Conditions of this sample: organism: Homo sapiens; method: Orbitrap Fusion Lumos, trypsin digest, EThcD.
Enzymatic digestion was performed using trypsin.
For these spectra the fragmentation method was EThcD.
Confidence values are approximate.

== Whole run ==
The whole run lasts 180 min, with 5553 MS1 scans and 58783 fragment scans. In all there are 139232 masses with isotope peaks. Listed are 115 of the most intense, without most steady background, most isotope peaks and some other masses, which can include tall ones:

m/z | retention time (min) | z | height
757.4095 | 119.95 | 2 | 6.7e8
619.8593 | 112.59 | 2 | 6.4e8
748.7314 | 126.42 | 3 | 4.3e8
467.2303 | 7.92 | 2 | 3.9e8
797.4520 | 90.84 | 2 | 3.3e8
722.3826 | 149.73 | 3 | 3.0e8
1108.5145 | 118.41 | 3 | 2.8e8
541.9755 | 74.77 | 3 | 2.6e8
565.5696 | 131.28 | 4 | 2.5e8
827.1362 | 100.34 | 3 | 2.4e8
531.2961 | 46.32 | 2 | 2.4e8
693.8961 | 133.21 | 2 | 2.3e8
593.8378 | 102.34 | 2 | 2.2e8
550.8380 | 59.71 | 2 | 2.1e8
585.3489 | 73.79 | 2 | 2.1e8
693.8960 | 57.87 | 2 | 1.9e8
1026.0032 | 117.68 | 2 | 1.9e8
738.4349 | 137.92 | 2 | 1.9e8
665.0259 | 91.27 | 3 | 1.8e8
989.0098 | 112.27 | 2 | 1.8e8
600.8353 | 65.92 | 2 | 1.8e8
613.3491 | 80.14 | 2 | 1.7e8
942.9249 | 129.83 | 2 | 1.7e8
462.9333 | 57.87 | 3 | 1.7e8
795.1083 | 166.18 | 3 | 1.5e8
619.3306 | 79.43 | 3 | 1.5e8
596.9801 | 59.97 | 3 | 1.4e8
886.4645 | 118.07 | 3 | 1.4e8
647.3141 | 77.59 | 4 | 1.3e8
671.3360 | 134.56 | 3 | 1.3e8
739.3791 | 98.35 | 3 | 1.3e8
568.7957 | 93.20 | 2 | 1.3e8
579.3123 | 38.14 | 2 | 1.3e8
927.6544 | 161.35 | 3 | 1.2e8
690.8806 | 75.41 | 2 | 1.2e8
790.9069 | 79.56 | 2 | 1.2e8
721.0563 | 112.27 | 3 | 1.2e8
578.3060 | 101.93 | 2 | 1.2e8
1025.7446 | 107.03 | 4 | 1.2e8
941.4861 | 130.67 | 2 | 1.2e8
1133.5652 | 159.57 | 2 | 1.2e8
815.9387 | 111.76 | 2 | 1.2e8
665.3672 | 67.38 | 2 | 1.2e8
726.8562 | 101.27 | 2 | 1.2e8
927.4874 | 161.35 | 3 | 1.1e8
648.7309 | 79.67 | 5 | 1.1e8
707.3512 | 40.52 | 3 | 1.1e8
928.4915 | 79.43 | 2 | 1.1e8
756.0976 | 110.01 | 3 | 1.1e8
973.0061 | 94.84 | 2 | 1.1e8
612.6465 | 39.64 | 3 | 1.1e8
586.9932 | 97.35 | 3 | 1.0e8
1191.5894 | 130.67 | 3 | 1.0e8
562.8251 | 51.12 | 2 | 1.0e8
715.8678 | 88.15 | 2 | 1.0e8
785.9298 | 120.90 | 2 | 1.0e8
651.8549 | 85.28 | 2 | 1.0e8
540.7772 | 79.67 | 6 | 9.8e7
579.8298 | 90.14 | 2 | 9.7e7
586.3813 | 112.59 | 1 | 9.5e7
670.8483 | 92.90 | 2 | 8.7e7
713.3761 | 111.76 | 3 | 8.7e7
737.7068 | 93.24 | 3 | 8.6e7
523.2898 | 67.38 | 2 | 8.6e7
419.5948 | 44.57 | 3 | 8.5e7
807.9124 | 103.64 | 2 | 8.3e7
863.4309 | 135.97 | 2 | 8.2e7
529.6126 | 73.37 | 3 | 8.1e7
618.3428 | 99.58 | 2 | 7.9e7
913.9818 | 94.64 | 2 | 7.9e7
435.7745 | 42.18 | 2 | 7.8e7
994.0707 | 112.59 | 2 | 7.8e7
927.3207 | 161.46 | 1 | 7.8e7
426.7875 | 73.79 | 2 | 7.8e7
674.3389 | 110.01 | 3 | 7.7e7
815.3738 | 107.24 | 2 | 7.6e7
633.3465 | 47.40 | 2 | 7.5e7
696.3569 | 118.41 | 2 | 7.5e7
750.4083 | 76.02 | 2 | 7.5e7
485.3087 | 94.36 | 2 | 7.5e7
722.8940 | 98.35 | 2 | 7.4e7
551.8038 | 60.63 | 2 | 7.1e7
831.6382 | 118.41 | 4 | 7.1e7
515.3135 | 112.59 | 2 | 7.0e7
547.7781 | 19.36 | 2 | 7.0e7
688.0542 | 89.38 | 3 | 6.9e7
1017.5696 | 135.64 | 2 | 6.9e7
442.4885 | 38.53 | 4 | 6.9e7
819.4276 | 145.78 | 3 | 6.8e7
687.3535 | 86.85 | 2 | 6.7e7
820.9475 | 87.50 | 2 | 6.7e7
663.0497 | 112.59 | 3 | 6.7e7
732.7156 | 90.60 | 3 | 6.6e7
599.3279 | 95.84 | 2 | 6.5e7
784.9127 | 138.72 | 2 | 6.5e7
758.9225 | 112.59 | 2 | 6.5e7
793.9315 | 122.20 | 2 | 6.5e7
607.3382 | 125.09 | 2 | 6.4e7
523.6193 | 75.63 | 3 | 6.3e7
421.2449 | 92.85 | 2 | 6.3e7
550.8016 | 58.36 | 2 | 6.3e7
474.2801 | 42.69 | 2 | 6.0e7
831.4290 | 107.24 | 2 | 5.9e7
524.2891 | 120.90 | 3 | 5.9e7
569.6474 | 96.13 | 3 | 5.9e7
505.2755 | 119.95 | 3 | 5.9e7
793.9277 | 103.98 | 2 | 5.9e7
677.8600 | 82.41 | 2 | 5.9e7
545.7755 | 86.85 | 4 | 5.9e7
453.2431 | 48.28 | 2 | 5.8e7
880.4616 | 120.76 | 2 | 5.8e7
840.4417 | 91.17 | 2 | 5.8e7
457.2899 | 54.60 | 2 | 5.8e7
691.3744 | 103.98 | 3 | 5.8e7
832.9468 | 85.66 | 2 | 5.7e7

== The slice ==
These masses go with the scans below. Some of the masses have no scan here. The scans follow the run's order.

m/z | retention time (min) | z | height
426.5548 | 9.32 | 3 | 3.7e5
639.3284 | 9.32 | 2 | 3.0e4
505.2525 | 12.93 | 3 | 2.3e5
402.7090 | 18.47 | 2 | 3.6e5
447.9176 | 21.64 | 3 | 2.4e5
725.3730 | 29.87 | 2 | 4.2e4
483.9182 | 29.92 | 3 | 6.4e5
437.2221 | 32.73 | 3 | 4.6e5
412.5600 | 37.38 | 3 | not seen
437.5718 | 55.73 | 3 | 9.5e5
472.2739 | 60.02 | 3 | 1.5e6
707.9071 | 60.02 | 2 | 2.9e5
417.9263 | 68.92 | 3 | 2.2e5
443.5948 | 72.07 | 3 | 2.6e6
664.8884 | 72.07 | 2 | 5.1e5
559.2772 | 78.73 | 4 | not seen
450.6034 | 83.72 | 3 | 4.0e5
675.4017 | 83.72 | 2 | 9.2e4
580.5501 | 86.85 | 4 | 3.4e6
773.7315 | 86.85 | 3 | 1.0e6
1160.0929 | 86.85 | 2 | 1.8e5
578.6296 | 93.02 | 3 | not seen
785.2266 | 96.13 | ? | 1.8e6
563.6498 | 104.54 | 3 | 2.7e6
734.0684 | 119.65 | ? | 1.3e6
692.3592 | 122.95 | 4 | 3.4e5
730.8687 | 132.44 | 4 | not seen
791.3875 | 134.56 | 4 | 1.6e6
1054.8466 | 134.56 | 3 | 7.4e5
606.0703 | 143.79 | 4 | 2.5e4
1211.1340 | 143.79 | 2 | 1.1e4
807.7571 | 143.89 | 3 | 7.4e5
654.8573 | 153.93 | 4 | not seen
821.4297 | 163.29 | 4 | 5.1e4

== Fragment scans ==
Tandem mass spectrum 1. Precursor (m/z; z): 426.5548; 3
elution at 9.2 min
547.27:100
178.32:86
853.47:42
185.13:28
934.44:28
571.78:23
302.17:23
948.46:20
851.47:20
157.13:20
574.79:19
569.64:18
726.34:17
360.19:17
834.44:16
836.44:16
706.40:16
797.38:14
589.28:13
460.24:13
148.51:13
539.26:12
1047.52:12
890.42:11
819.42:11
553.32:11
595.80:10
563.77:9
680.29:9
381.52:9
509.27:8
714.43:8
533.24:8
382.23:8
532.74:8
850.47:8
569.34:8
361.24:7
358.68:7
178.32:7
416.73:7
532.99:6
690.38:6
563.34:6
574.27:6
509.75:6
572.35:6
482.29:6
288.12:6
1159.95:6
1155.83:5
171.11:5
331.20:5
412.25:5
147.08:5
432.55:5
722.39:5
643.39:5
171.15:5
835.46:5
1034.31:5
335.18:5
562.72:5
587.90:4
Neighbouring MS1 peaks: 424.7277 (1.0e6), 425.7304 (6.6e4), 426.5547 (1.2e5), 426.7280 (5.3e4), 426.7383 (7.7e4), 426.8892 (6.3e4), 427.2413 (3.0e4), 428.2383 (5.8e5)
Proposed sequence: ALEEEHAHLTK (near certain)
Peak annotations: 361.24 -> y3 | 569.34 -> y5 | 706.40 -> y6 | 547.27 -> y9^2+ | 482.29 -> z4 | 553.32 -> z5 | 690.38 -> z6 | 819.42 -> z7 | 948.46 -> z8 | 539.26 -> z9^2+ | 595.80 -> z10^2+ | 185.13 -> b2 | 331.20 -> c3 | 460.24 -> c4 | 589.28 -> c5 | 726.34 -> c6 | 797.38 -> c7 | 934.44 -> c8 | 1047.52 -> c9 | 574.79 -> c10^2+ | 157.13 -> a2

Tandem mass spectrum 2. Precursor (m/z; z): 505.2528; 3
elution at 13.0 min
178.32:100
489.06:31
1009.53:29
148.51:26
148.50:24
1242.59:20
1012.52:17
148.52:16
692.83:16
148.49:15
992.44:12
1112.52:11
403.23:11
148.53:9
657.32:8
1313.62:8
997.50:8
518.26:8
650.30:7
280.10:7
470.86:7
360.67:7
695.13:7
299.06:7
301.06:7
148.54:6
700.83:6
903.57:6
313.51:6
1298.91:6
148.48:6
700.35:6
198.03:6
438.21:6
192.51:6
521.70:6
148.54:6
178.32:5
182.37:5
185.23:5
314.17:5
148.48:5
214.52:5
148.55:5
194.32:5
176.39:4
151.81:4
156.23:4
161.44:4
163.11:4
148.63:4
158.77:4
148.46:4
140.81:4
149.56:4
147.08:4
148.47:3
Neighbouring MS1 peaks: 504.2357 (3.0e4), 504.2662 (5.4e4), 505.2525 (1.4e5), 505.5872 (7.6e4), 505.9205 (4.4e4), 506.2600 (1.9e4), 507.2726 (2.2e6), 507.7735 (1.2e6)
Proposed sequence: LTGNDQIAQM(+15.99)HAAK (near certain)
Peak annotations: 1242.59 -> y11 | 650.30 -> y12^2+ | 700.83 -> y13^2+ | 997.50 -> z9 | 1112.52 -> z10 | 403.23 -> c4 | 518.26 -> c5 | 1313.62 -> c12 | 657.32 -> c12^2+ | 692.83 -> c13^2+

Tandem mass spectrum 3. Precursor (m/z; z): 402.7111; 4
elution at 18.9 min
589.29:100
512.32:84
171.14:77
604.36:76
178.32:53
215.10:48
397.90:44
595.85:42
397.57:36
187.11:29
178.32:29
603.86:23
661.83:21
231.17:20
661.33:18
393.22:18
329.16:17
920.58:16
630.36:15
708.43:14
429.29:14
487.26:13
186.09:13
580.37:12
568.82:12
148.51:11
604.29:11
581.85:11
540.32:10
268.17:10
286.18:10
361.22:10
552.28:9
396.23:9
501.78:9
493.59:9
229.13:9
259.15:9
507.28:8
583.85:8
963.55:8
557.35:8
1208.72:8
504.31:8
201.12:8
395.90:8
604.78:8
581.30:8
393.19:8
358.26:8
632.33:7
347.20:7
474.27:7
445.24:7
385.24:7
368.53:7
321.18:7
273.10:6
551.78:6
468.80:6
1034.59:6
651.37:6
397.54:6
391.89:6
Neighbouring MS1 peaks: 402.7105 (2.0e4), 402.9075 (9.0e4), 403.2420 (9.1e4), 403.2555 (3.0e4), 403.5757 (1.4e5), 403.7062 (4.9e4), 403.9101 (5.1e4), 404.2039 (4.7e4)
Proposed sequence: RNFGMPRPEGYRK (very likely)
Peak annotations: 501.78 -> y8^2+ | 397.54 -> y10^3+ | 507.28 -> z4 | 445.24 -> z7^2+ | 661.33 -> z11^2+ | 487.26 -> c8^2+ | 551.78 -> c9^2+ | 661.83 -> c11^2+ | 493.59 -> c12^3+

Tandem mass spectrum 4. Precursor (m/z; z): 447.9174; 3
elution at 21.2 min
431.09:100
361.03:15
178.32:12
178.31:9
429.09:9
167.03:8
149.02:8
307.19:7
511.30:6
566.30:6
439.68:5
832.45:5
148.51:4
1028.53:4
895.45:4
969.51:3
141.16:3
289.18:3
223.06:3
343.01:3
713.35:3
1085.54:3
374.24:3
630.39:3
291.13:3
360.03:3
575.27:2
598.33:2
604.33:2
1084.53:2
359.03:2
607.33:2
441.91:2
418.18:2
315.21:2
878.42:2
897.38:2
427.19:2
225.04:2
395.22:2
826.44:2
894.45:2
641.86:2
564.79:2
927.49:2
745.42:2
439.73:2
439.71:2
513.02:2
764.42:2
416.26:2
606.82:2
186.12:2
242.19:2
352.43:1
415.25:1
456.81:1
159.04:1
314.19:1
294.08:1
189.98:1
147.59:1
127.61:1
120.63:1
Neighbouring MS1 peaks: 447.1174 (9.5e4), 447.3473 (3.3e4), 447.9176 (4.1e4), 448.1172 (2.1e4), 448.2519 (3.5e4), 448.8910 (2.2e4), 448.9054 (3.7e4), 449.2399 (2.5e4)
Proposed sequence: LKDHSDLTTALK (near certain)
Peak annotations: 315.21 -> z3 | 416.26 -> z4 | 630.39 -> z6 | 745.42 -> z7 | 832.45 -> z8 | 969.51 -> z9 | 1084.53 -> z10 | 242.19 -> b2 | 374.24 -> c3 | 511.30 -> c4 | 598.33 -> c5 | 713.35 -> c6 | 826.44 -> c7 | 927.49 -> c8 | 1028.53 -> c9 | 415.25 -> y4-17 | 441.91 -> precursor-18^3+ | 1085.54 -> z10 13C

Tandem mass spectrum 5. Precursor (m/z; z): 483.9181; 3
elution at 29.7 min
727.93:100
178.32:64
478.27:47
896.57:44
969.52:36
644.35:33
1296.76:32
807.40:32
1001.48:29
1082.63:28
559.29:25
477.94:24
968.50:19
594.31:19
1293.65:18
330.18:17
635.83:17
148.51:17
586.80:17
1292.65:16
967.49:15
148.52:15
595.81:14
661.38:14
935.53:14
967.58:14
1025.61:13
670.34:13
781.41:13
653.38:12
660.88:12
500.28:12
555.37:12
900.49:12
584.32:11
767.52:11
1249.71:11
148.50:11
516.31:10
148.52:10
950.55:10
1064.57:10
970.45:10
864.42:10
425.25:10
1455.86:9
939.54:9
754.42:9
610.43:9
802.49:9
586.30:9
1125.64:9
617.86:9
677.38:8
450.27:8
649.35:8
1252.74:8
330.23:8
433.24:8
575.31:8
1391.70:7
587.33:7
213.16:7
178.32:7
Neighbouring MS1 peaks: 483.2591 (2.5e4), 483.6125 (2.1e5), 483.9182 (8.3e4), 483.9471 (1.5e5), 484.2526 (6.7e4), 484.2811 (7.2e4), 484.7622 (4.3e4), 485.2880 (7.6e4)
Proposed sequence: YVAVHGHWEPVR (near certain)
Peak annotations: 500.28 -> y4 | 594.31 -> y10^2+ | 670.34 -> z5 | 807.40 -> z6 | 864.42 -> z7 | 1001.48 -> z8 | 586.30 -> z10^2+ | 635.83 -> z11^2+ | 433.24 -> b4 | 450.27 -> c4 | 587.33 -> c5 | 644.35 -> c6 | 781.41 -> c7 | 967.49 -> c8 | 1292.65 -> c11 | 1293.65 -> c11 13C

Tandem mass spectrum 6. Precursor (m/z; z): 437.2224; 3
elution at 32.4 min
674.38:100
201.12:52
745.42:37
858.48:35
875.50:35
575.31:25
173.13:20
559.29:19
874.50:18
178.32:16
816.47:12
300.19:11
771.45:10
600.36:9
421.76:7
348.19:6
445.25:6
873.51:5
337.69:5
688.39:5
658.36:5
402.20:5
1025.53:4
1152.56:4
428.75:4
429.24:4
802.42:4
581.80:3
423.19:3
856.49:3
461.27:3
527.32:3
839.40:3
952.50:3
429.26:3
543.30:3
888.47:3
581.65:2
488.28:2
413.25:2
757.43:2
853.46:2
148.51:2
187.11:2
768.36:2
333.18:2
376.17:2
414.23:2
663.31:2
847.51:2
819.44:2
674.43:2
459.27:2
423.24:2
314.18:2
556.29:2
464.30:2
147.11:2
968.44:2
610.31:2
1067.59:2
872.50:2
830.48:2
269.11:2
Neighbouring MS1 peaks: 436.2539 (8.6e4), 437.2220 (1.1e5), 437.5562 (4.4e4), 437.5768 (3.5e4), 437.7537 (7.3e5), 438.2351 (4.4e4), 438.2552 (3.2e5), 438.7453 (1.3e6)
Proposed sequence: MHHMTLAEIAR (very likely)
Peak annotations: 488.28 -> y4 | 543.30 -> z5 | 757.43 -> z7 | 888.47 -> z8 | 1025.53 -> z9 | 581.80 -> z10^2+ | 269.11 -> b2 | 376.17 -> b6^2+ | 423.19 -> c3 | 768.36 -> c6 | 839.40 -> c7 | 968.44 -> c8 | 1152.56 -> c10

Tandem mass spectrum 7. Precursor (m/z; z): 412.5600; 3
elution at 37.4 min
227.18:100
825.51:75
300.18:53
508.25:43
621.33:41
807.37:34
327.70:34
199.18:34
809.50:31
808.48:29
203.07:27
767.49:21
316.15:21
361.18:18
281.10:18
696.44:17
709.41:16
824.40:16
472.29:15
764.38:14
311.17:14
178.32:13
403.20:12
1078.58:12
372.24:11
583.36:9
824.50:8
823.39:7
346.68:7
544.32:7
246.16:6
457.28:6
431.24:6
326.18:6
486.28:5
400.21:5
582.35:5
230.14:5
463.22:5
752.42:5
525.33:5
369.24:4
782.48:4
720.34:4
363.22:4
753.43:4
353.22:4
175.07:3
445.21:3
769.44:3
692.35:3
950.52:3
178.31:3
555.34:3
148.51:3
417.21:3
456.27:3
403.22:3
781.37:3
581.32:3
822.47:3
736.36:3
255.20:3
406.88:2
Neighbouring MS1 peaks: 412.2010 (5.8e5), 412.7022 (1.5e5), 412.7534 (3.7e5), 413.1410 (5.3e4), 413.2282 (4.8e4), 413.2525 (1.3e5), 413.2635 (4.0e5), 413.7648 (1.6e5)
Proposed sequence: RYPFQIQQR (very likely)
Peak annotations: 431.24 -> y3 | 544.32 -> y4 | 692.35 -> b5 | 346.68 -> b5^2+ | 403.22 -> b6^2+ | 581.32 -> c4 | 822.47 -> c6 | 950.52 -> c7 | 1078.58 -> c8 | 406.88 -> precursor-17^3+
Probable co-eluting peptide: SDLFDAR, 2+, precursor 412.20. Ions: 203.07 -> b2 | 246.16 -> y2 | 316.15 -> b3 | 361.18 -> y3 | 463.22 -> b4 | 508.25 -> y4 | 621.33 -> y5 | 736.36 -> y6

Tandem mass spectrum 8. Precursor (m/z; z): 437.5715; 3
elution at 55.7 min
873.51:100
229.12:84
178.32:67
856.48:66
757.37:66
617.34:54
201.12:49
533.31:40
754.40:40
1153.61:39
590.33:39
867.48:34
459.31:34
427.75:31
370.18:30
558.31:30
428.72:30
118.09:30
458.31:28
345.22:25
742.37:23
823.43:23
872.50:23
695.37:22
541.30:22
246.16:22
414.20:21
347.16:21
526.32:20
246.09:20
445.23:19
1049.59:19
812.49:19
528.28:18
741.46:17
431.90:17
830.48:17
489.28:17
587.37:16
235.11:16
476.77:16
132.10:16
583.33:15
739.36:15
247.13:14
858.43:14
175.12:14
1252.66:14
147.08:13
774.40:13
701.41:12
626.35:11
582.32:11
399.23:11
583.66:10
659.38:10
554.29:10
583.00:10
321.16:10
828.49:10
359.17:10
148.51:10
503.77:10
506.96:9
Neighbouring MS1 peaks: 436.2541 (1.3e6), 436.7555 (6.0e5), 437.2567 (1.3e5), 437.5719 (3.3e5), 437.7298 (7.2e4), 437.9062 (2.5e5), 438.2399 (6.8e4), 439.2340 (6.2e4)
Proposed sequence: MNLLQHIAQSR (near certain)
Peak annotations: 175.12 -> y1 | 476.77 -> y8^2+ | 533.31 -> y9^2+ | 590.33 -> y10^2+ | 445.23 -> z4 | 558.31 -> z5 | 695.37 -> z6 | 823.43 -> z7 | 1049.59 -> z9 | 582.32 -> z10^2+ | 246.09 -> b2 | 359.17 -> b3 | 489.28 -> c4 | 617.34 -> c5 | 754.40 -> c6 | 867.48 -> c7 | 1153.61 -> c10 | 431.90 -> precursor-17^3+
Probable co-eluting peptide: DLGQLVAR, 2+, precursor 436.25. Ions: 229.12 -> b2 | 246.16 -> y2 | 345.22 -> y3 | 414.20 -> b4 | 458.31 -> y4 | 626.35 -> b6

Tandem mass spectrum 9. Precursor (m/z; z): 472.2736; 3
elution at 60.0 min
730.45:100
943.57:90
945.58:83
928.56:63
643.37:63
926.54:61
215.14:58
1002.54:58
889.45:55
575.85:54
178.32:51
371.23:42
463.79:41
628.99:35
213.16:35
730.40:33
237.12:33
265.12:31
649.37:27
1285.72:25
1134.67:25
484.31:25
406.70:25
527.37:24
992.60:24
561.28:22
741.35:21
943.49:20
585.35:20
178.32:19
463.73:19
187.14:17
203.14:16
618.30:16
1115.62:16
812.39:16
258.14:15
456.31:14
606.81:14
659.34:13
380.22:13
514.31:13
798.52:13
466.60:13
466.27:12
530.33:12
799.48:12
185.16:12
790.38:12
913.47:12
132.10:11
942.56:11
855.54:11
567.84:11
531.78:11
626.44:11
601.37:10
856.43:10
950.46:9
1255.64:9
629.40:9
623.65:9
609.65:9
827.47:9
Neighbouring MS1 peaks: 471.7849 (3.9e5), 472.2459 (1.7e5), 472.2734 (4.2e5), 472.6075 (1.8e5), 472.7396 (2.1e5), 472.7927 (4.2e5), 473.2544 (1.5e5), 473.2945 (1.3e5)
Proposed sequence: TYAAHGATVLLLGK (near certain)
Peak annotations: 575.85 -> y12^2+ | 527.37 -> z5 | 626.44 -> z6 | 798.52 -> z8 | 855.54 -> z9 | 992.60 -> z10 | 1134.67 -> z12 | 567.84 -> z12^2+ | 649.37 -> z13^2+ | 265.12 -> b2 | 561.28 -> c5 | 618.30 -> c6 | 790.38 -> c8 | 889.45 -> c9 | 1002.54 -> c10 | 1115.62 -> c11 | 1285.72 -> c13 | 643.37 -> c13^2+ | 237.12 -> a2 | 466.27 -> precursor-18^3+ | 466.60 -> precursor-18^3+ 13C

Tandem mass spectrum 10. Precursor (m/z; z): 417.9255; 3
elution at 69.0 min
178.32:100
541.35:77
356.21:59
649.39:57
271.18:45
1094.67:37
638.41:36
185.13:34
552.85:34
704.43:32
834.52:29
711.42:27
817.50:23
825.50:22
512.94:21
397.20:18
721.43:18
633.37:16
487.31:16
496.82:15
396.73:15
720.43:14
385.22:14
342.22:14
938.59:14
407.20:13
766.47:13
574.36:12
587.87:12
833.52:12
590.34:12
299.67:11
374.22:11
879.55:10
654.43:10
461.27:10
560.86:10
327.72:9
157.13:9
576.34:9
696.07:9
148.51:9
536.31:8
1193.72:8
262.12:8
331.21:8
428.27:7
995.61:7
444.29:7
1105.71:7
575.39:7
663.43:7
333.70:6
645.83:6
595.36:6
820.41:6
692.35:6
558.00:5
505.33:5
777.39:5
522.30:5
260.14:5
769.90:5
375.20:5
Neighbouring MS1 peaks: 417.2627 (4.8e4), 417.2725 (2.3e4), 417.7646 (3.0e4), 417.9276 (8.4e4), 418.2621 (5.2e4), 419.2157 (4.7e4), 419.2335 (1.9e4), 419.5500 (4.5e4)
Proposed sequence: MKPIQLPLGVR (near certain)
Peak annotations: 331.21 -> y3 | 444.29 -> y4 | 541.35 -> y5 | 271.18 -> y5^2+ | 654.43 -> y6 | 327.72 -> y6^2+ | 496.82 -> y9^2+ | 560.86 -> y10^2+ | 428.27 -> z4 | 638.41 -> z6 | 766.47 -> z7 | 879.55 -> z8 | 552.85 -> z10^2+ | 260.14 -> b2 | 299.67 -> b5^2+ | 711.42 -> b6 | 356.21 -> b6^2+ | 374.22 -> c3 | 487.31 -> c4 | 825.50 -> c7 | 938.59 -> c8 | 995.61 -> c9 | 1094.67 -> c10 | 1105.71 -> z10+1

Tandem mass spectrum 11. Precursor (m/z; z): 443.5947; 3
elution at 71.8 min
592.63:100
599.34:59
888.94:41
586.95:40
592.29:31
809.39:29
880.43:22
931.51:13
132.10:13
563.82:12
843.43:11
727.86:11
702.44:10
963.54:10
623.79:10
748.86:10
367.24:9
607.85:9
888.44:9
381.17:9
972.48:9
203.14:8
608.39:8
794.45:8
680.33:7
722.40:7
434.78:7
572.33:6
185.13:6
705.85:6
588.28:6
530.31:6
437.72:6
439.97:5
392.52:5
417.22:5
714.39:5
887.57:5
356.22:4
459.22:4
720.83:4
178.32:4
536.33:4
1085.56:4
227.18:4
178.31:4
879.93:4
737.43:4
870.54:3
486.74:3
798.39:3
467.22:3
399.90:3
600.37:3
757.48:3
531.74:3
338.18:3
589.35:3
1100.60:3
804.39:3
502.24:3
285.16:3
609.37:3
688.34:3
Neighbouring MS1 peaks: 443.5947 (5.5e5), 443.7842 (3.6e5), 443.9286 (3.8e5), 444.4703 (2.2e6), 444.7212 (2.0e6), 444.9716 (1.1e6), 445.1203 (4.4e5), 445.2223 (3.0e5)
Proposed sequence: VLHLQEGHLVAI (near certain)
Peak annotations: 132.10 -> y1 | 203.14 -> y2 | 609.37 -> y6 | 536.33 -> z5 | 722.40 -> z7 | 963.54 -> z9 | 1100.60 -> z10 | 563.82 -> b10^2+ | 599.34 -> b11^2+ | 367.24 -> c3 | 608.39 -> c5 | 737.43 -> c6 | 794.45 -> c7 | 931.51 -> c8 | 572.33 -> c10^2+ | 607.85 -> c11^2+ | 185.13 -> y2-18

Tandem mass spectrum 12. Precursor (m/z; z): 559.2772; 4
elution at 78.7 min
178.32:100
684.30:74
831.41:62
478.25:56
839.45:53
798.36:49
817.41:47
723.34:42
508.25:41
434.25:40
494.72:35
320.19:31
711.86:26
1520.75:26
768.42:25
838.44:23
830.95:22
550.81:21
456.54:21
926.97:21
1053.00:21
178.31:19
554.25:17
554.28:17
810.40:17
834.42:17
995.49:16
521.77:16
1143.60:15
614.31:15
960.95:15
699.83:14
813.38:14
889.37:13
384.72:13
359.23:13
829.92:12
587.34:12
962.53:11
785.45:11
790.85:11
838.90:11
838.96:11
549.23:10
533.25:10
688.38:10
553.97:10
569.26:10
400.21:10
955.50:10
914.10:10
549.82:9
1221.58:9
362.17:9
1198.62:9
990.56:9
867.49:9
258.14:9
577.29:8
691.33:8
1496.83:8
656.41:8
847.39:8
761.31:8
Proposed sequence: LAGGQVIEVPGC(+57.02)SHLMWHDK (very likely)
Peak annotations: 684.30 -> y11^2+ | 456.54 -> y11^3+ | 798.36 -> y13^2+ | 569.26 -> z4 | 813.38 -> z6 | 768.42 -> b8 | 867.49 -> b9 | 656.41 -> c7 | 785.45 -> c8 | 1198.62 -> c12 | 711.86 -> c14^2+ | 926.97 -> c17^2+ | 995.49 -> c18^2+ | 1053.00 -> c19^2+

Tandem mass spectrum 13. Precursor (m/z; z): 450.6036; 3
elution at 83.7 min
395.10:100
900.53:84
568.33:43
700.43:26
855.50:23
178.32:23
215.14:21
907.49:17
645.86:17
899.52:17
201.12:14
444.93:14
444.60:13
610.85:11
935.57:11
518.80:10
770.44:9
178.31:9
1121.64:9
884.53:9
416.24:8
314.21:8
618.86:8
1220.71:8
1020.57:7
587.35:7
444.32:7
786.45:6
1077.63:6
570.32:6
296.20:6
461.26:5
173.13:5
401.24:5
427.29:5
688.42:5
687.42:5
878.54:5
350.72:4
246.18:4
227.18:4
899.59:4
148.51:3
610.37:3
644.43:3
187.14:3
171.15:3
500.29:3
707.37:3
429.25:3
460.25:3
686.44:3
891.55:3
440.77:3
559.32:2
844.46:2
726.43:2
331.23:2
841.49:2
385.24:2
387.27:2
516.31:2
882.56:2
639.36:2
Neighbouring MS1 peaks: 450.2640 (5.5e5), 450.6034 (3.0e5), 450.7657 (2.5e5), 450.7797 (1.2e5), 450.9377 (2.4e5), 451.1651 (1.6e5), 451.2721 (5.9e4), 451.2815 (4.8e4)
Proposed sequence: LTVLSLHPGWVK (near certain)
Peak annotations: 246.18 -> y2 | 518.80 -> y9^2+ | 568.33 -> y10^2+ | 618.86 -> y11^2+ | 416.24 -> z3 | 707.37 -> z6 | 907.49 -> z8 | 1020.57 -> z9 | 215.14 -> b2 | 314.21 -> b3 | 427.29 -> b4 | 331.23 -> c3 | 444.32 -> c4 | 644.43 -> c6 | 878.54 -> c8 | 935.57 -> c9 | 1121.64 -> c10 | 1220.71 -> c11 | 296.20 -> b3-18 | 900.53 -> b9-18 | 187.14 -> a2 | 444.60 -> precursor-18^3+ | 173.13 -> internal-TV-28 | 201.12 -> internal-TV | 401.24 -> internal-TVLS | 444.93 -> precursor-18^3+ 13C

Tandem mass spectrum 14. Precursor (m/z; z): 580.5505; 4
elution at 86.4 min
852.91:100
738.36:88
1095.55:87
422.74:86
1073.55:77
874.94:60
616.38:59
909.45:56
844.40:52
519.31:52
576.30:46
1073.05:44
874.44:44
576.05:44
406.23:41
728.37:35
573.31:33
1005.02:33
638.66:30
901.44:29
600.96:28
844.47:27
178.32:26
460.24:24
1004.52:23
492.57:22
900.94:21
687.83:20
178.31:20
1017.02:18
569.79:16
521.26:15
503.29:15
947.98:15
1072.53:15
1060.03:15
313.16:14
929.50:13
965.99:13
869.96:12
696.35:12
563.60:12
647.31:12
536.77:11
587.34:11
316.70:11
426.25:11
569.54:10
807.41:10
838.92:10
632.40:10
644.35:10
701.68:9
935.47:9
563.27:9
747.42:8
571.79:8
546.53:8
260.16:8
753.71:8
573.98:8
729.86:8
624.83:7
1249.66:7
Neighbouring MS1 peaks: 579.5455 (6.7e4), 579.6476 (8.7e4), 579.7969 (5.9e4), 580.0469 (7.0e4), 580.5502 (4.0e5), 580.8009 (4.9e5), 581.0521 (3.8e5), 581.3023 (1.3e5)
Proposed sequence: TGHLFAYQHYGVTPDILTSAK (near certain)
Peak annotations: 406.23 -> y4 | 519.31 -> y5 | 260.16 -> y5^2+ | 632.40 -> y6 | 316.70 -> y6^2+ | 747.42 -> y7 | 844.47 -> y8 | 422.74 -> y8^2+ | 503.29 -> z5 | 616.38 -> z6 | 929.50 -> z9 | 624.83 -> z12^2+ | 838.92 -> z15^2+ | 874.44 -> z16^2+ | 947.98 -> z17^2+ | 1004.52 -> z18^2+ | 1073.05 -> z19^2+ | 687.83 -> b12^2+ | 738.36 -> b13^2+ | 492.57 -> b13^3+ | 844.40 -> b15^2+ | 563.27 -> b15^3+ | 900.94 -> b16^2+ | 600.96 -> b16^3+ | 638.66 -> b17^3+ | 313.16 -> c3 | 426.25 -> c4 | 573.31 -> c5 | 644.35 -> c6 | 807.41 -> c7 | 935.47 -> c8 | 1072.53 -> c9 | 536.77 -> c9^2+ | 696.35 -> c12^2+ | 852.91 -> c15^2+ | 909.45 -> c16^2+ | 965.99 -> c17^2+ | 1060.03 -> c19^2+ | 1095.55 -> c20^2+ | 1249.66 -> z12+1 | 576.05 -> precursor-18^4+ | 576.30 -> precursor-17^4+ | 563.60 -> b15^3+ 13C | 874.94 -> z16^2+ 13C | 901.44 -> b16^2+ 13C | 1005.02 -> z18^2+ 13C | 1073.55 -> z19^2+ 13C

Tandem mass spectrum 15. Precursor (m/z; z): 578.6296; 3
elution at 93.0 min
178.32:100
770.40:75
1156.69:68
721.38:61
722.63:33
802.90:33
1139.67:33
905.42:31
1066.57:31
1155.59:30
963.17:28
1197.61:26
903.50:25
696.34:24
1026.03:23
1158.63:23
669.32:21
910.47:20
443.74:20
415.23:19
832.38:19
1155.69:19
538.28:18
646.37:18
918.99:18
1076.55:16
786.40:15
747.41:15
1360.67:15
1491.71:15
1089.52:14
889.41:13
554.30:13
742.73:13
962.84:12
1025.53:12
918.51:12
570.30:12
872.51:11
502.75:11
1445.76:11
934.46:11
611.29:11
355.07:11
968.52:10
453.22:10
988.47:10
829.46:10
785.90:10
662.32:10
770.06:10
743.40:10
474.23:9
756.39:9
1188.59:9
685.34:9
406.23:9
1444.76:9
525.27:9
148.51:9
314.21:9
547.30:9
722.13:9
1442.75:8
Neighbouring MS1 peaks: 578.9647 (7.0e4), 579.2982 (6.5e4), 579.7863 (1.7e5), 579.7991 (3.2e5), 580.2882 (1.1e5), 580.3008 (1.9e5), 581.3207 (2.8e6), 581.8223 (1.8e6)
Proposed sequence: FERPVTVGYMYMLK (near certain)
Peak annotations: 554.30 -> y4 | 685.34 -> y5 | 905.42 -> y7 | 453.22 -> y7^2+ | 502.75 -> y8^2+ | 538.28 -> z4 | 669.32 -> z5 | 832.38 -> z6 | 889.41 -> z7 | 988.47 -> z8 | 1089.52 -> z9 | 1188.59 -> z10 | 721.38 -> z12^2+ | 785.90 -> z13^2+ | 829.46 -> b7 | 415.23 -> b7^2+ | 443.74 -> b8^2+ | 525.27 -> b9^2+ | 547.30 -> c4 | 646.37 -> c5 | 747.41 -> c6 | 903.50 -> c8 | 1066.57 -> c9 | 1197.61 -> c10 | 1360.67 -> c11 | 1491.71 -> c12 | 802.90 -> c13^2+ | 1442.75 -> z12+1 | 406.23 -> b7-18^2+ | 786.40 -> z13^2+ 13C

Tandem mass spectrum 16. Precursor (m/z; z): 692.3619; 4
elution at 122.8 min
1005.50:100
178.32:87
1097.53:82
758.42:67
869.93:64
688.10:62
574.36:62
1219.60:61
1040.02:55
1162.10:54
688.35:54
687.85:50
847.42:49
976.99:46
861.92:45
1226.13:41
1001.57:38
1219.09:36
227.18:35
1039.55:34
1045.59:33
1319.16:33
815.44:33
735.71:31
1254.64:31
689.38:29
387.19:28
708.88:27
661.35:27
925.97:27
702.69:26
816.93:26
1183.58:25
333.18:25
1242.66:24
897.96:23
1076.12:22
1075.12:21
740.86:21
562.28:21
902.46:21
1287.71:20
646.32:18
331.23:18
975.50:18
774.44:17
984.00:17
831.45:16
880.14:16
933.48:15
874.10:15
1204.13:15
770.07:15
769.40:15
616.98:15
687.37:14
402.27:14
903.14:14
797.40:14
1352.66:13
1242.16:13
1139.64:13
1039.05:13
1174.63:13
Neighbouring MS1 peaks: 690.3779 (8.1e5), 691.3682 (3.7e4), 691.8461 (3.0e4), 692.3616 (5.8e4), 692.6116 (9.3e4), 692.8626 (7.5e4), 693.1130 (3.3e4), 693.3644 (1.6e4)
Proposed sequence: IISAATDEVKEIESQYASGLVTQGEK (very likely)
Peak annotations: 333.18 -> y3 | 562.28 -> y5 | 661.35 -> y6 | 774.44 -> y7 | 831.45 -> y8 | 869.93 -> y16^2+ | 847.42 -> y24^3+ | 758.42 -> z7 | 815.44 -> z8 | 902.46 -> z9 | 740.86 -> z14^2+ | 797.40 -> z15^2+ | 861.92 -> z16^2+ | 925.97 -> z17^2+ | 975.50 -> z18^2+ | 1040.02 -> z19^2+ | 1097.53 -> z20^2+ | 1183.58 -> z22^2+ | 1219.09 -> z23^2+ | 227.18 -> b2 | 331.23 -> c3 | 402.27 -> c4 | 574.36 -> c6 | 689.38 -> c7 | 1045.59 -> c10 | 1174.63 -> c11 | 1287.71 -> c12 | 708.88 -> c13^2+ | 897.96 -> c16^2+ | 933.48 -> c17^2+ | 976.99 -> c18^2+ | 1005.50 -> c19^2+ | 1162.10 -> c22^2+ | 1226.13 -> c23^2+ | 1254.64 -> c24^2+ | 1319.16 -> c25^2+ | 687.85 -> precursor-18^4+ | 688.10 -> precursor-17^4+ | 688.35 -> precursor-17^4+ 13C | 1219.60 -> z23^2+ 13C

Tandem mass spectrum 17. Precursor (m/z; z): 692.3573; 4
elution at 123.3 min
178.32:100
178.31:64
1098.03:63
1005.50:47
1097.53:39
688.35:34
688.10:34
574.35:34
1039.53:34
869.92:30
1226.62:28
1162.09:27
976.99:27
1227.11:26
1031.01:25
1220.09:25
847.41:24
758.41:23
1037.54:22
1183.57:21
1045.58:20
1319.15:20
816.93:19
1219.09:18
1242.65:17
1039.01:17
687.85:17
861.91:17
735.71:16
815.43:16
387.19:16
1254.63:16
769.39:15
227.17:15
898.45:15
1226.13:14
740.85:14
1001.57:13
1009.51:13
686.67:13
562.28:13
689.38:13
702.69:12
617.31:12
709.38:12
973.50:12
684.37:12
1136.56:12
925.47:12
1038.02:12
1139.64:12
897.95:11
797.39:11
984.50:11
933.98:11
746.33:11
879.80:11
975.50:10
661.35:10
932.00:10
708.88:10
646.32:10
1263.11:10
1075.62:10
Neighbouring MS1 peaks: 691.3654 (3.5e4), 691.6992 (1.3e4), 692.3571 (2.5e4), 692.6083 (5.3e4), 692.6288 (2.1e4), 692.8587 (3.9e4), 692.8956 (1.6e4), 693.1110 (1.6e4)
Same precursor as scan 16 and at about the same time. Recurring here: that scan's z8, z14^2+, z15^2+, z16^2+, z18^2+, z20^2+, z22^2+ and z23^2+.
Proposed sequence: IISAATDEVKEIESQYASGLVTQGEK (near certain)
Peak annotations: 562.28 -> y5 | 661.35 -> y6 | 869.92 -> y16^2+ | 933.98 -> y17^2+ | 1227.11 -> y23^2+ | 847.41 -> y24^3+ | 758.41 -> z7 | 815.43 -> z8 | 973.50 -> z10 | 1136.56 -> z11 | 740.85 -> z14^2+ | 797.39 -> z15^2+ | 861.91 -> z16^2+ | 975.50 -> z18^2+ | 1097.53 -> z20^2+ | 1183.57 -> z22^2+ | 1219.09 -> z23^2+ | 227.17 -> b2 | 574.35 -> c6 | 689.38 -> c7 | 1045.58 -> c10 | 708.88 -> c13^2+ | 897.95 -> c16^2+ | 976.99 -> c18^2+ | 1005.50 -> c19^2+ | 1162.09 -> c22^2+ | 1226.13 -> c23^2+ | 1254.63 -> c24^2+ | 1319.15 -> c25^2+ | 925.47 -> y17-17^2+ | 687.85 -> precursor-18^4+ | 688.10 -> precursor-17^4+ | 688.35 -> precursor-17^4+ 13C | 709.38 -> c13^2+ 13C | 898.45 -> c16^2+ 13C | 1098.03 -> z20^2+ 13C | 1226.62 -> c23^2+ 13C

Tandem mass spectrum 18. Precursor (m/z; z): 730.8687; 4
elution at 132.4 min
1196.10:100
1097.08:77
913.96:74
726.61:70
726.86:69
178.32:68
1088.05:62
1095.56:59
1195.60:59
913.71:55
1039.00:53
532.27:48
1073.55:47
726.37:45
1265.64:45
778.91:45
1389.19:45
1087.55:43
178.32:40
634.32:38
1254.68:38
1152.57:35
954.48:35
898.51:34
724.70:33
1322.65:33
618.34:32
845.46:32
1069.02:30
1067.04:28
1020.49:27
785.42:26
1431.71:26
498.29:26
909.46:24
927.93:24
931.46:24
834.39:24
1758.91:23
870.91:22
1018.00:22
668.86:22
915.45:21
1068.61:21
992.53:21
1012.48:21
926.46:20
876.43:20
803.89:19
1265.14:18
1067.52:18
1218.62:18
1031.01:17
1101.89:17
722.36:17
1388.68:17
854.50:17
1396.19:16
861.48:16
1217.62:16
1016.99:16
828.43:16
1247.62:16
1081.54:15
Proposed sequence: QDALSRPLIGEGMPC(+57.02)WTFGLGKPDFK (near certain)
Peak annotations: 861.48 -> y8 | 870.91 -> y15^2+ | 1020.49 -> y18^2+ | 931.46 -> y25^3+ | 618.34 -> z5 | 845.46 -> z8 | 992.53 -> z9 | 834.39 -> z14^2+ | 1012.48 -> z18^2+ | 1069.02 -> z19^2+ | 1195.60 -> z21^2+ | 1388.68 -> z25^2+ | 876.43 -> b24^3+ | 532.27 -> c5 | 785.42 -> c7 | 898.51 -> c8 | 1068.61 -> c10 | 1254.68 -> c12 | 1039.00 -> c18^2+ | 1067.52 -> c19^2+ | 1152.57 -> c21^2+ | 1265.14 -> c23^2+ | 1322.65 -> c24^2+ | 1396.19 -> c25^2+ | 1247.62 -> b23-18^2+ | 726.37 -> precursor-18^4+ | 726.61 -> precursor-17^4+ | 726.86 -> precursor-17^4+ 13C | 1196.10 -> z21^2+ 13C | 1265.64 -> c23^2+ 13C | 1389.19 -> z25^2+ 13C

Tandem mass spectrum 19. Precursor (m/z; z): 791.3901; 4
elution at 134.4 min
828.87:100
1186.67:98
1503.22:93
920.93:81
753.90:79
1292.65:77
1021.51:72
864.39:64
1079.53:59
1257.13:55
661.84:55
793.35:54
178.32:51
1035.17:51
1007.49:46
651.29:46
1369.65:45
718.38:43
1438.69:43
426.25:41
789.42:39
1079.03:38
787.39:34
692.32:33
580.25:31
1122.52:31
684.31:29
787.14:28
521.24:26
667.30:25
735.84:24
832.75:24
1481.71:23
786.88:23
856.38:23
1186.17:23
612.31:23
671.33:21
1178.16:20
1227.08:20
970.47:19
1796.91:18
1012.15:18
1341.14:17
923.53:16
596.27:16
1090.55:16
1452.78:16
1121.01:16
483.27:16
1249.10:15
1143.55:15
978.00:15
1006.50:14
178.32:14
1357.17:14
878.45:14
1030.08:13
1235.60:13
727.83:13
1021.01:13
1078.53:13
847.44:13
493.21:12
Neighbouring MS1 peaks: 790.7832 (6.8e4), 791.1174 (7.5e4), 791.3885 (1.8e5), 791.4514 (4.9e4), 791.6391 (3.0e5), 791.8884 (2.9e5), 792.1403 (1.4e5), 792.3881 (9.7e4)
Proposed sequence: LASHGLDLVDAMVIAADSSASDEKVAEYER (near certain)
Peak annotations: 596.27 -> y4 | 667.30 -> y5 | 692.32 -> y12^2+ | 735.84 -> y13^2+ | 793.35 -> y14^2+ | 828.87 -> y15^2+ | 864.39 -> y16^2+ | 920.93 -> y17^2+ | 970.47 -> y18^2+ | 580.25 -> z4 | 651.29 -> z5 | 878.45 -> z7 | 1007.49 -> z8 | 1122.52 -> z9 | 684.31 -> z12^2+ | 727.83 -> z13^2+ | 856.38 -> z16^2+ | 1121.01 -> z21^2+ | 1227.08 -> z23^2+ | 1341.14 -> z25^2+ | 1369.65 -> z26^2+ | 612.31 -> b12^2+ | 661.84 -> b13^2+ | 718.38 -> b14^2+ | 753.90 -> b15^2+ | 789.42 -> b16^2+ | 832.75 -> b25^3+ | 426.25 -> c4 | 483.27 -> c5 | 923.53 -> c9 | 1452.78 -> c14 | 1796.91 -> c18 | 978.00 -> c20^2+ | 1079.03 -> c22^2+ | 1143.55 -> c23^2+ | 1257.13 -> c25^2+ | 1292.65 -> c26^2+ | 1357.17 -> c27^2+ | 1438.69 -> c28^2+ | 1503.22 -> c29^2+ | 786.88 -> precursor-18^4+ | 787.14 -> precursor-17^4+ | 787.39 -> precursor-17^4+ 13C | 1079.53 -> c22^2+ 13C

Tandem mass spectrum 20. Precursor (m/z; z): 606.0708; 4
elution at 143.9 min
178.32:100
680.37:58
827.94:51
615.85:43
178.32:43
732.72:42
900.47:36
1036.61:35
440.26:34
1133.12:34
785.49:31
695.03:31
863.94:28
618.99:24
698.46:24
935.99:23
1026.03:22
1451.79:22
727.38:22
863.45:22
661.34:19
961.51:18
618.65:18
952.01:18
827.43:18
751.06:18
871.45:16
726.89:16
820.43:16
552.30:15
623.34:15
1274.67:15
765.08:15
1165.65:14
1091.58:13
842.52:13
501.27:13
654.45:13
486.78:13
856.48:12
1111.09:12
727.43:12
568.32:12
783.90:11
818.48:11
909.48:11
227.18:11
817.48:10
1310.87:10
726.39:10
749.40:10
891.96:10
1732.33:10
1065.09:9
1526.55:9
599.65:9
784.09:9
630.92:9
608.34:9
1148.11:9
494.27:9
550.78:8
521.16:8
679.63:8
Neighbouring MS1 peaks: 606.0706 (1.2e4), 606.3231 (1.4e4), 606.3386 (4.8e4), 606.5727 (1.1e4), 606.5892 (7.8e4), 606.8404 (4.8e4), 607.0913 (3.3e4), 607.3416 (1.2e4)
Proposed sequence: SPIGELIEDRFEPWLAQPPAR (near certain)
Peak annotations: 440.26 -> y4 | 568.32 -> y5 | 552.30 -> z5 | 623.34 -> z6 | 1451.79 -> z12 | 726.39 -> z12^2+ | 783.90 -> z13^2+ | 961.51 -> z16^2+ | 1026.03 -> z17^2+ | 1111.09 -> z19^2+ | 891.96 -> b15^2+ | 501.27 -> c5 | 727.43 -> c7 | 856.48 -> c8 | 1274.67 -> c11 | 900.47 -> c15^2+ | 935.99 -> c16^2+ | 726.89 -> z12^2+ 13C | 727.38 -> z12^2+ 13C2

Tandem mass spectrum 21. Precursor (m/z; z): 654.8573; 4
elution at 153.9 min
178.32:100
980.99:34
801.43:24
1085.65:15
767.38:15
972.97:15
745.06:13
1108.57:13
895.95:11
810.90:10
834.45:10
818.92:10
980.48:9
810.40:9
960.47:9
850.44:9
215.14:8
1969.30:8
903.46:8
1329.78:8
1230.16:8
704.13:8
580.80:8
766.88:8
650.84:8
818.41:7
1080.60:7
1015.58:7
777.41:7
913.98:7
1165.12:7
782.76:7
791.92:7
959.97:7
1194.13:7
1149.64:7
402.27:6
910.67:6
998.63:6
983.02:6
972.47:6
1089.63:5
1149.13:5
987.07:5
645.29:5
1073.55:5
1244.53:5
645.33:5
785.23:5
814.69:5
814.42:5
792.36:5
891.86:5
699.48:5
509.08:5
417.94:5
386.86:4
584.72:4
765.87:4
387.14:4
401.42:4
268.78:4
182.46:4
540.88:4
Proposed sequence: TLGLALLEGLSDKEALLAFGEHYR (near certain)
Peak annotations: 818.41 -> y14^2+ | 903.46 -> y16^2+ | 801.43 -> y22^3+ | 645.29 -> z5 | 792.36 -> z6 | 580.80 -> z10^2+ | 645.33 -> z11^2+ | 766.88 -> z13^2+ | 810.40 -> z14^2+ | 959.97 -> z17^2+ | 1108.57 -> z20^2+ | 1165.12 -> z21^2+ | 215.14 -> b2 | 402.27 -> c4 | 699.48 -> c7 | 998.63 -> c10 | 1085.65 -> c11 | 987.07 -> c19^2+ | 1015.58 -> c20^2+ | 1230.16 -> c23^2+ | 810.90 -> z14^2+ 13C | 960.47 -> z17^2+ 13C

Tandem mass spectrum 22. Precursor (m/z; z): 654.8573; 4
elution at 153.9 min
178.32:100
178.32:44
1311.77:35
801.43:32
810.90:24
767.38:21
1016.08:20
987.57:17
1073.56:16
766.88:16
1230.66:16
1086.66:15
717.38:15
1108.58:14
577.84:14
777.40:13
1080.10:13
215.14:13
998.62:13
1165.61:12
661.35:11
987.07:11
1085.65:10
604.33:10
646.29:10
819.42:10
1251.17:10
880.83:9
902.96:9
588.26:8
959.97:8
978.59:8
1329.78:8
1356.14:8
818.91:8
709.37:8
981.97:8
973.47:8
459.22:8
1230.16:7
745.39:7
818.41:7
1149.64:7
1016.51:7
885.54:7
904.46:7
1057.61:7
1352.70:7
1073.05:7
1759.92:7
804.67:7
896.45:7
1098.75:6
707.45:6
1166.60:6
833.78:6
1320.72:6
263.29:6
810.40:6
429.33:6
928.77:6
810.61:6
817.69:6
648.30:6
Same precursor as scan 21 and at about the same time. Recurring here: that scan's c19^2+, c23^2+, y14^2+, y22^3+, z13^2+, z14^2+, z17^2+ and z20^2+.
Proposed sequence: TLGLALLEGLSDKEALLAFGEHYR (near certain)
Peak annotations: 717.38 -> y12^2+ | 818.41 -> y14^2+ | 801.43 -> y22^3+ | 459.22 -> z3 | 588.26 -> z4 | 709.37 -> z12^2+ | 766.88 -> z13^2+ | 810.40 -> z14^2+ | 959.97 -> z17^2+ | 1016.51 -> z18^2+ | 1073.05 -> z19^2+ | 1108.58 -> z20^2+ | 833.78 -> z23^3+ | 215.14 -> b2 | 885.54 -> c9 | 998.62 -> c10 | 1085.65 -> c11 | 987.07 -> c19^2+ | 1080.10 -> c21^2+ | 1230.16 -> c23^2+ | 646.29 -> z5+1 | 767.38 -> z13^2+ 13C | 987.57 -> c19^2+ 13C | 1073.56 -> z19^2+ 13C | 1230.66 -> c23^2+ 13C

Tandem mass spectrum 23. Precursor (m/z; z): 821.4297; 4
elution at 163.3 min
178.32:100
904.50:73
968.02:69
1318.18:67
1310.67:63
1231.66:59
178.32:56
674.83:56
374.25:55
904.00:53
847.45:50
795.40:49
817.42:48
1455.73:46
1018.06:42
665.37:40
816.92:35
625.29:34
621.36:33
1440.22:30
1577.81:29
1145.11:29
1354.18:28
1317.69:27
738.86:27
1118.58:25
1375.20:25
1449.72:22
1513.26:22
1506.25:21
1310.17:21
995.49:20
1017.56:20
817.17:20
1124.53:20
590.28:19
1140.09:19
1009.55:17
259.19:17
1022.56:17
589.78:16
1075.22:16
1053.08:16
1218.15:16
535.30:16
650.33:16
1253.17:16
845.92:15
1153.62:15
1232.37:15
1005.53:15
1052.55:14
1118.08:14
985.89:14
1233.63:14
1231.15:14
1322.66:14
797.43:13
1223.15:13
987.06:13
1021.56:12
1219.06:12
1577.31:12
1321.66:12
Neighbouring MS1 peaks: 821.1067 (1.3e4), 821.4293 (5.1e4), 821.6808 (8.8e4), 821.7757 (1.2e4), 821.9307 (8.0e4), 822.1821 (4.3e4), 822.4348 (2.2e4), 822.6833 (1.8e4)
Proposed sequence: RVTGFSNSEEAAVQLTEVVPFLIEDEFKK (near certain)
Peak annotations: 1021.56 -> y8 | 847.45 -> y14^2+ | 904.00 -> y15^2+ | 968.02 -> y16^2+ | 1017.56 -> y17^2+ | 1053.08 -> y18^2+ | 1318.18 -> y23^2+ | 259.19 -> z2 | 535.30 -> z4 | 650.33 -> z5 | 1005.53 -> z8 | 1009.55 -> z17^2+ | 1145.11 -> z20^2+ | 1310.17 -> z23^2+ | 1455.73 -> z26^2+ | 1506.25 -> z27^2+ | 589.78 -> b11^2+ | 625.29 -> b12^2+ | 674.83 -> b13^2+ | 738.86 -> b14^2+ | 845.92 -> b16^2+ | 374.25 -> c3 | 665.37 -> c6 | 995.49 -> c9 | 1124.53 -> c10 | 1140.09 -> c21^2+ | 1253.17 -> c23^2+ | 1317.69 -> c24^2+ | 1375.20 -> c25^2+ | 1513.26 -> c27^2+ | 1577.31 -> c28^2+ | 1153.62 -> z9+1 | 816.92 -> precursor-18^4+ | 817.17 -> precursor-17^4+ | 590.28 -> b11^2+ 13C | 817.42 -> precursor-17^4+ 13C | 904.50 -> y15^2+ 13C | 1018.06 -> y17^2+ 13C | 1310.67 -> z23^2+ 13C | 1577.81 -> c28^2+ 13C

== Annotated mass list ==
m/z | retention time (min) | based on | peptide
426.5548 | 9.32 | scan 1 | ALEEEHAHLTK
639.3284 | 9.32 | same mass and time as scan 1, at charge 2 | ALEEEHAHLTK
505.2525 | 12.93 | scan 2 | LTGNDQIAQM(+15.99)HAAK
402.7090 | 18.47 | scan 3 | RNFGMPRPEGYRK
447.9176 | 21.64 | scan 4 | LKDHSDLTTALK
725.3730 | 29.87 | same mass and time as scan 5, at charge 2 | YVAVHGHWEPVR
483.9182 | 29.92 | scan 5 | YVAVHGHWEPVR
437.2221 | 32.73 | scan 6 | MHHMTLAEIAR
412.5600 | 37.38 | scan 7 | RYPFQIQQR
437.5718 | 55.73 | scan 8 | MNLLQHIAQSR
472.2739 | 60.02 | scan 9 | TYAAHGATVLLLGK
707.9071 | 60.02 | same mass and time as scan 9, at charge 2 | TYAAHGATVLLLGK
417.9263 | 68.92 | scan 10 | MKPIQLPLGVR
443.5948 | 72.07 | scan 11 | VLHLQEGHLVAI
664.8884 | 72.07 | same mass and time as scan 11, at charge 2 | VLHLQEGHLVAI
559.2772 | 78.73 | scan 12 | LAGGQVIEVPGC(+57.02)SHLMWHDK
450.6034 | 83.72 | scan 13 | LTVLSLHPGWVK
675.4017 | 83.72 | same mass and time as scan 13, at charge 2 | LTVLSLHPGWVK
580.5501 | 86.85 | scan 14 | TGHLFAYQHYGVTPDILTSAK
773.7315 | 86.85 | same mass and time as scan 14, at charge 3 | TGHLFAYQHYGVTPDILTSAK
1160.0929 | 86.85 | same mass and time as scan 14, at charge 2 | TGHLFAYQHYGVTPDILTSAK
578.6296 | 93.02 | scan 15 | FERPVTVGYMYMLK
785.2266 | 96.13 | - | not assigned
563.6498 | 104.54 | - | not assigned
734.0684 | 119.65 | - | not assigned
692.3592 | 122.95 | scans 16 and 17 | IISAATDEVKEIESQYASGLVTQGEK
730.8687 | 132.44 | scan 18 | QDALSRPLIGEGMPC(+57.02)WTFGLGKPDFK
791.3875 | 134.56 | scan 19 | LASHGLDLVDAMVIAADSSASDEKVAEYER
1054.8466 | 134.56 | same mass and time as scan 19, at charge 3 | LASHGLDLVDAMVIAADSSASDEKVAEYER
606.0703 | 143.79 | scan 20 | SPIGELIEDRFEPWLAQPPAR
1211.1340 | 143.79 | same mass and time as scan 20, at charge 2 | SPIGELIEDRFEPWLAQPPAR
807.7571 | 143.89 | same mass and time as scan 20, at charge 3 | SPIGELIEDRFEPWLAQPPAR
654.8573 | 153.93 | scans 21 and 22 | TLGLALLEGLSDKEALLAFGEHYR
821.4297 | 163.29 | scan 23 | RVTGFSNSEEAAVQLTEVVPFLIEDEFKK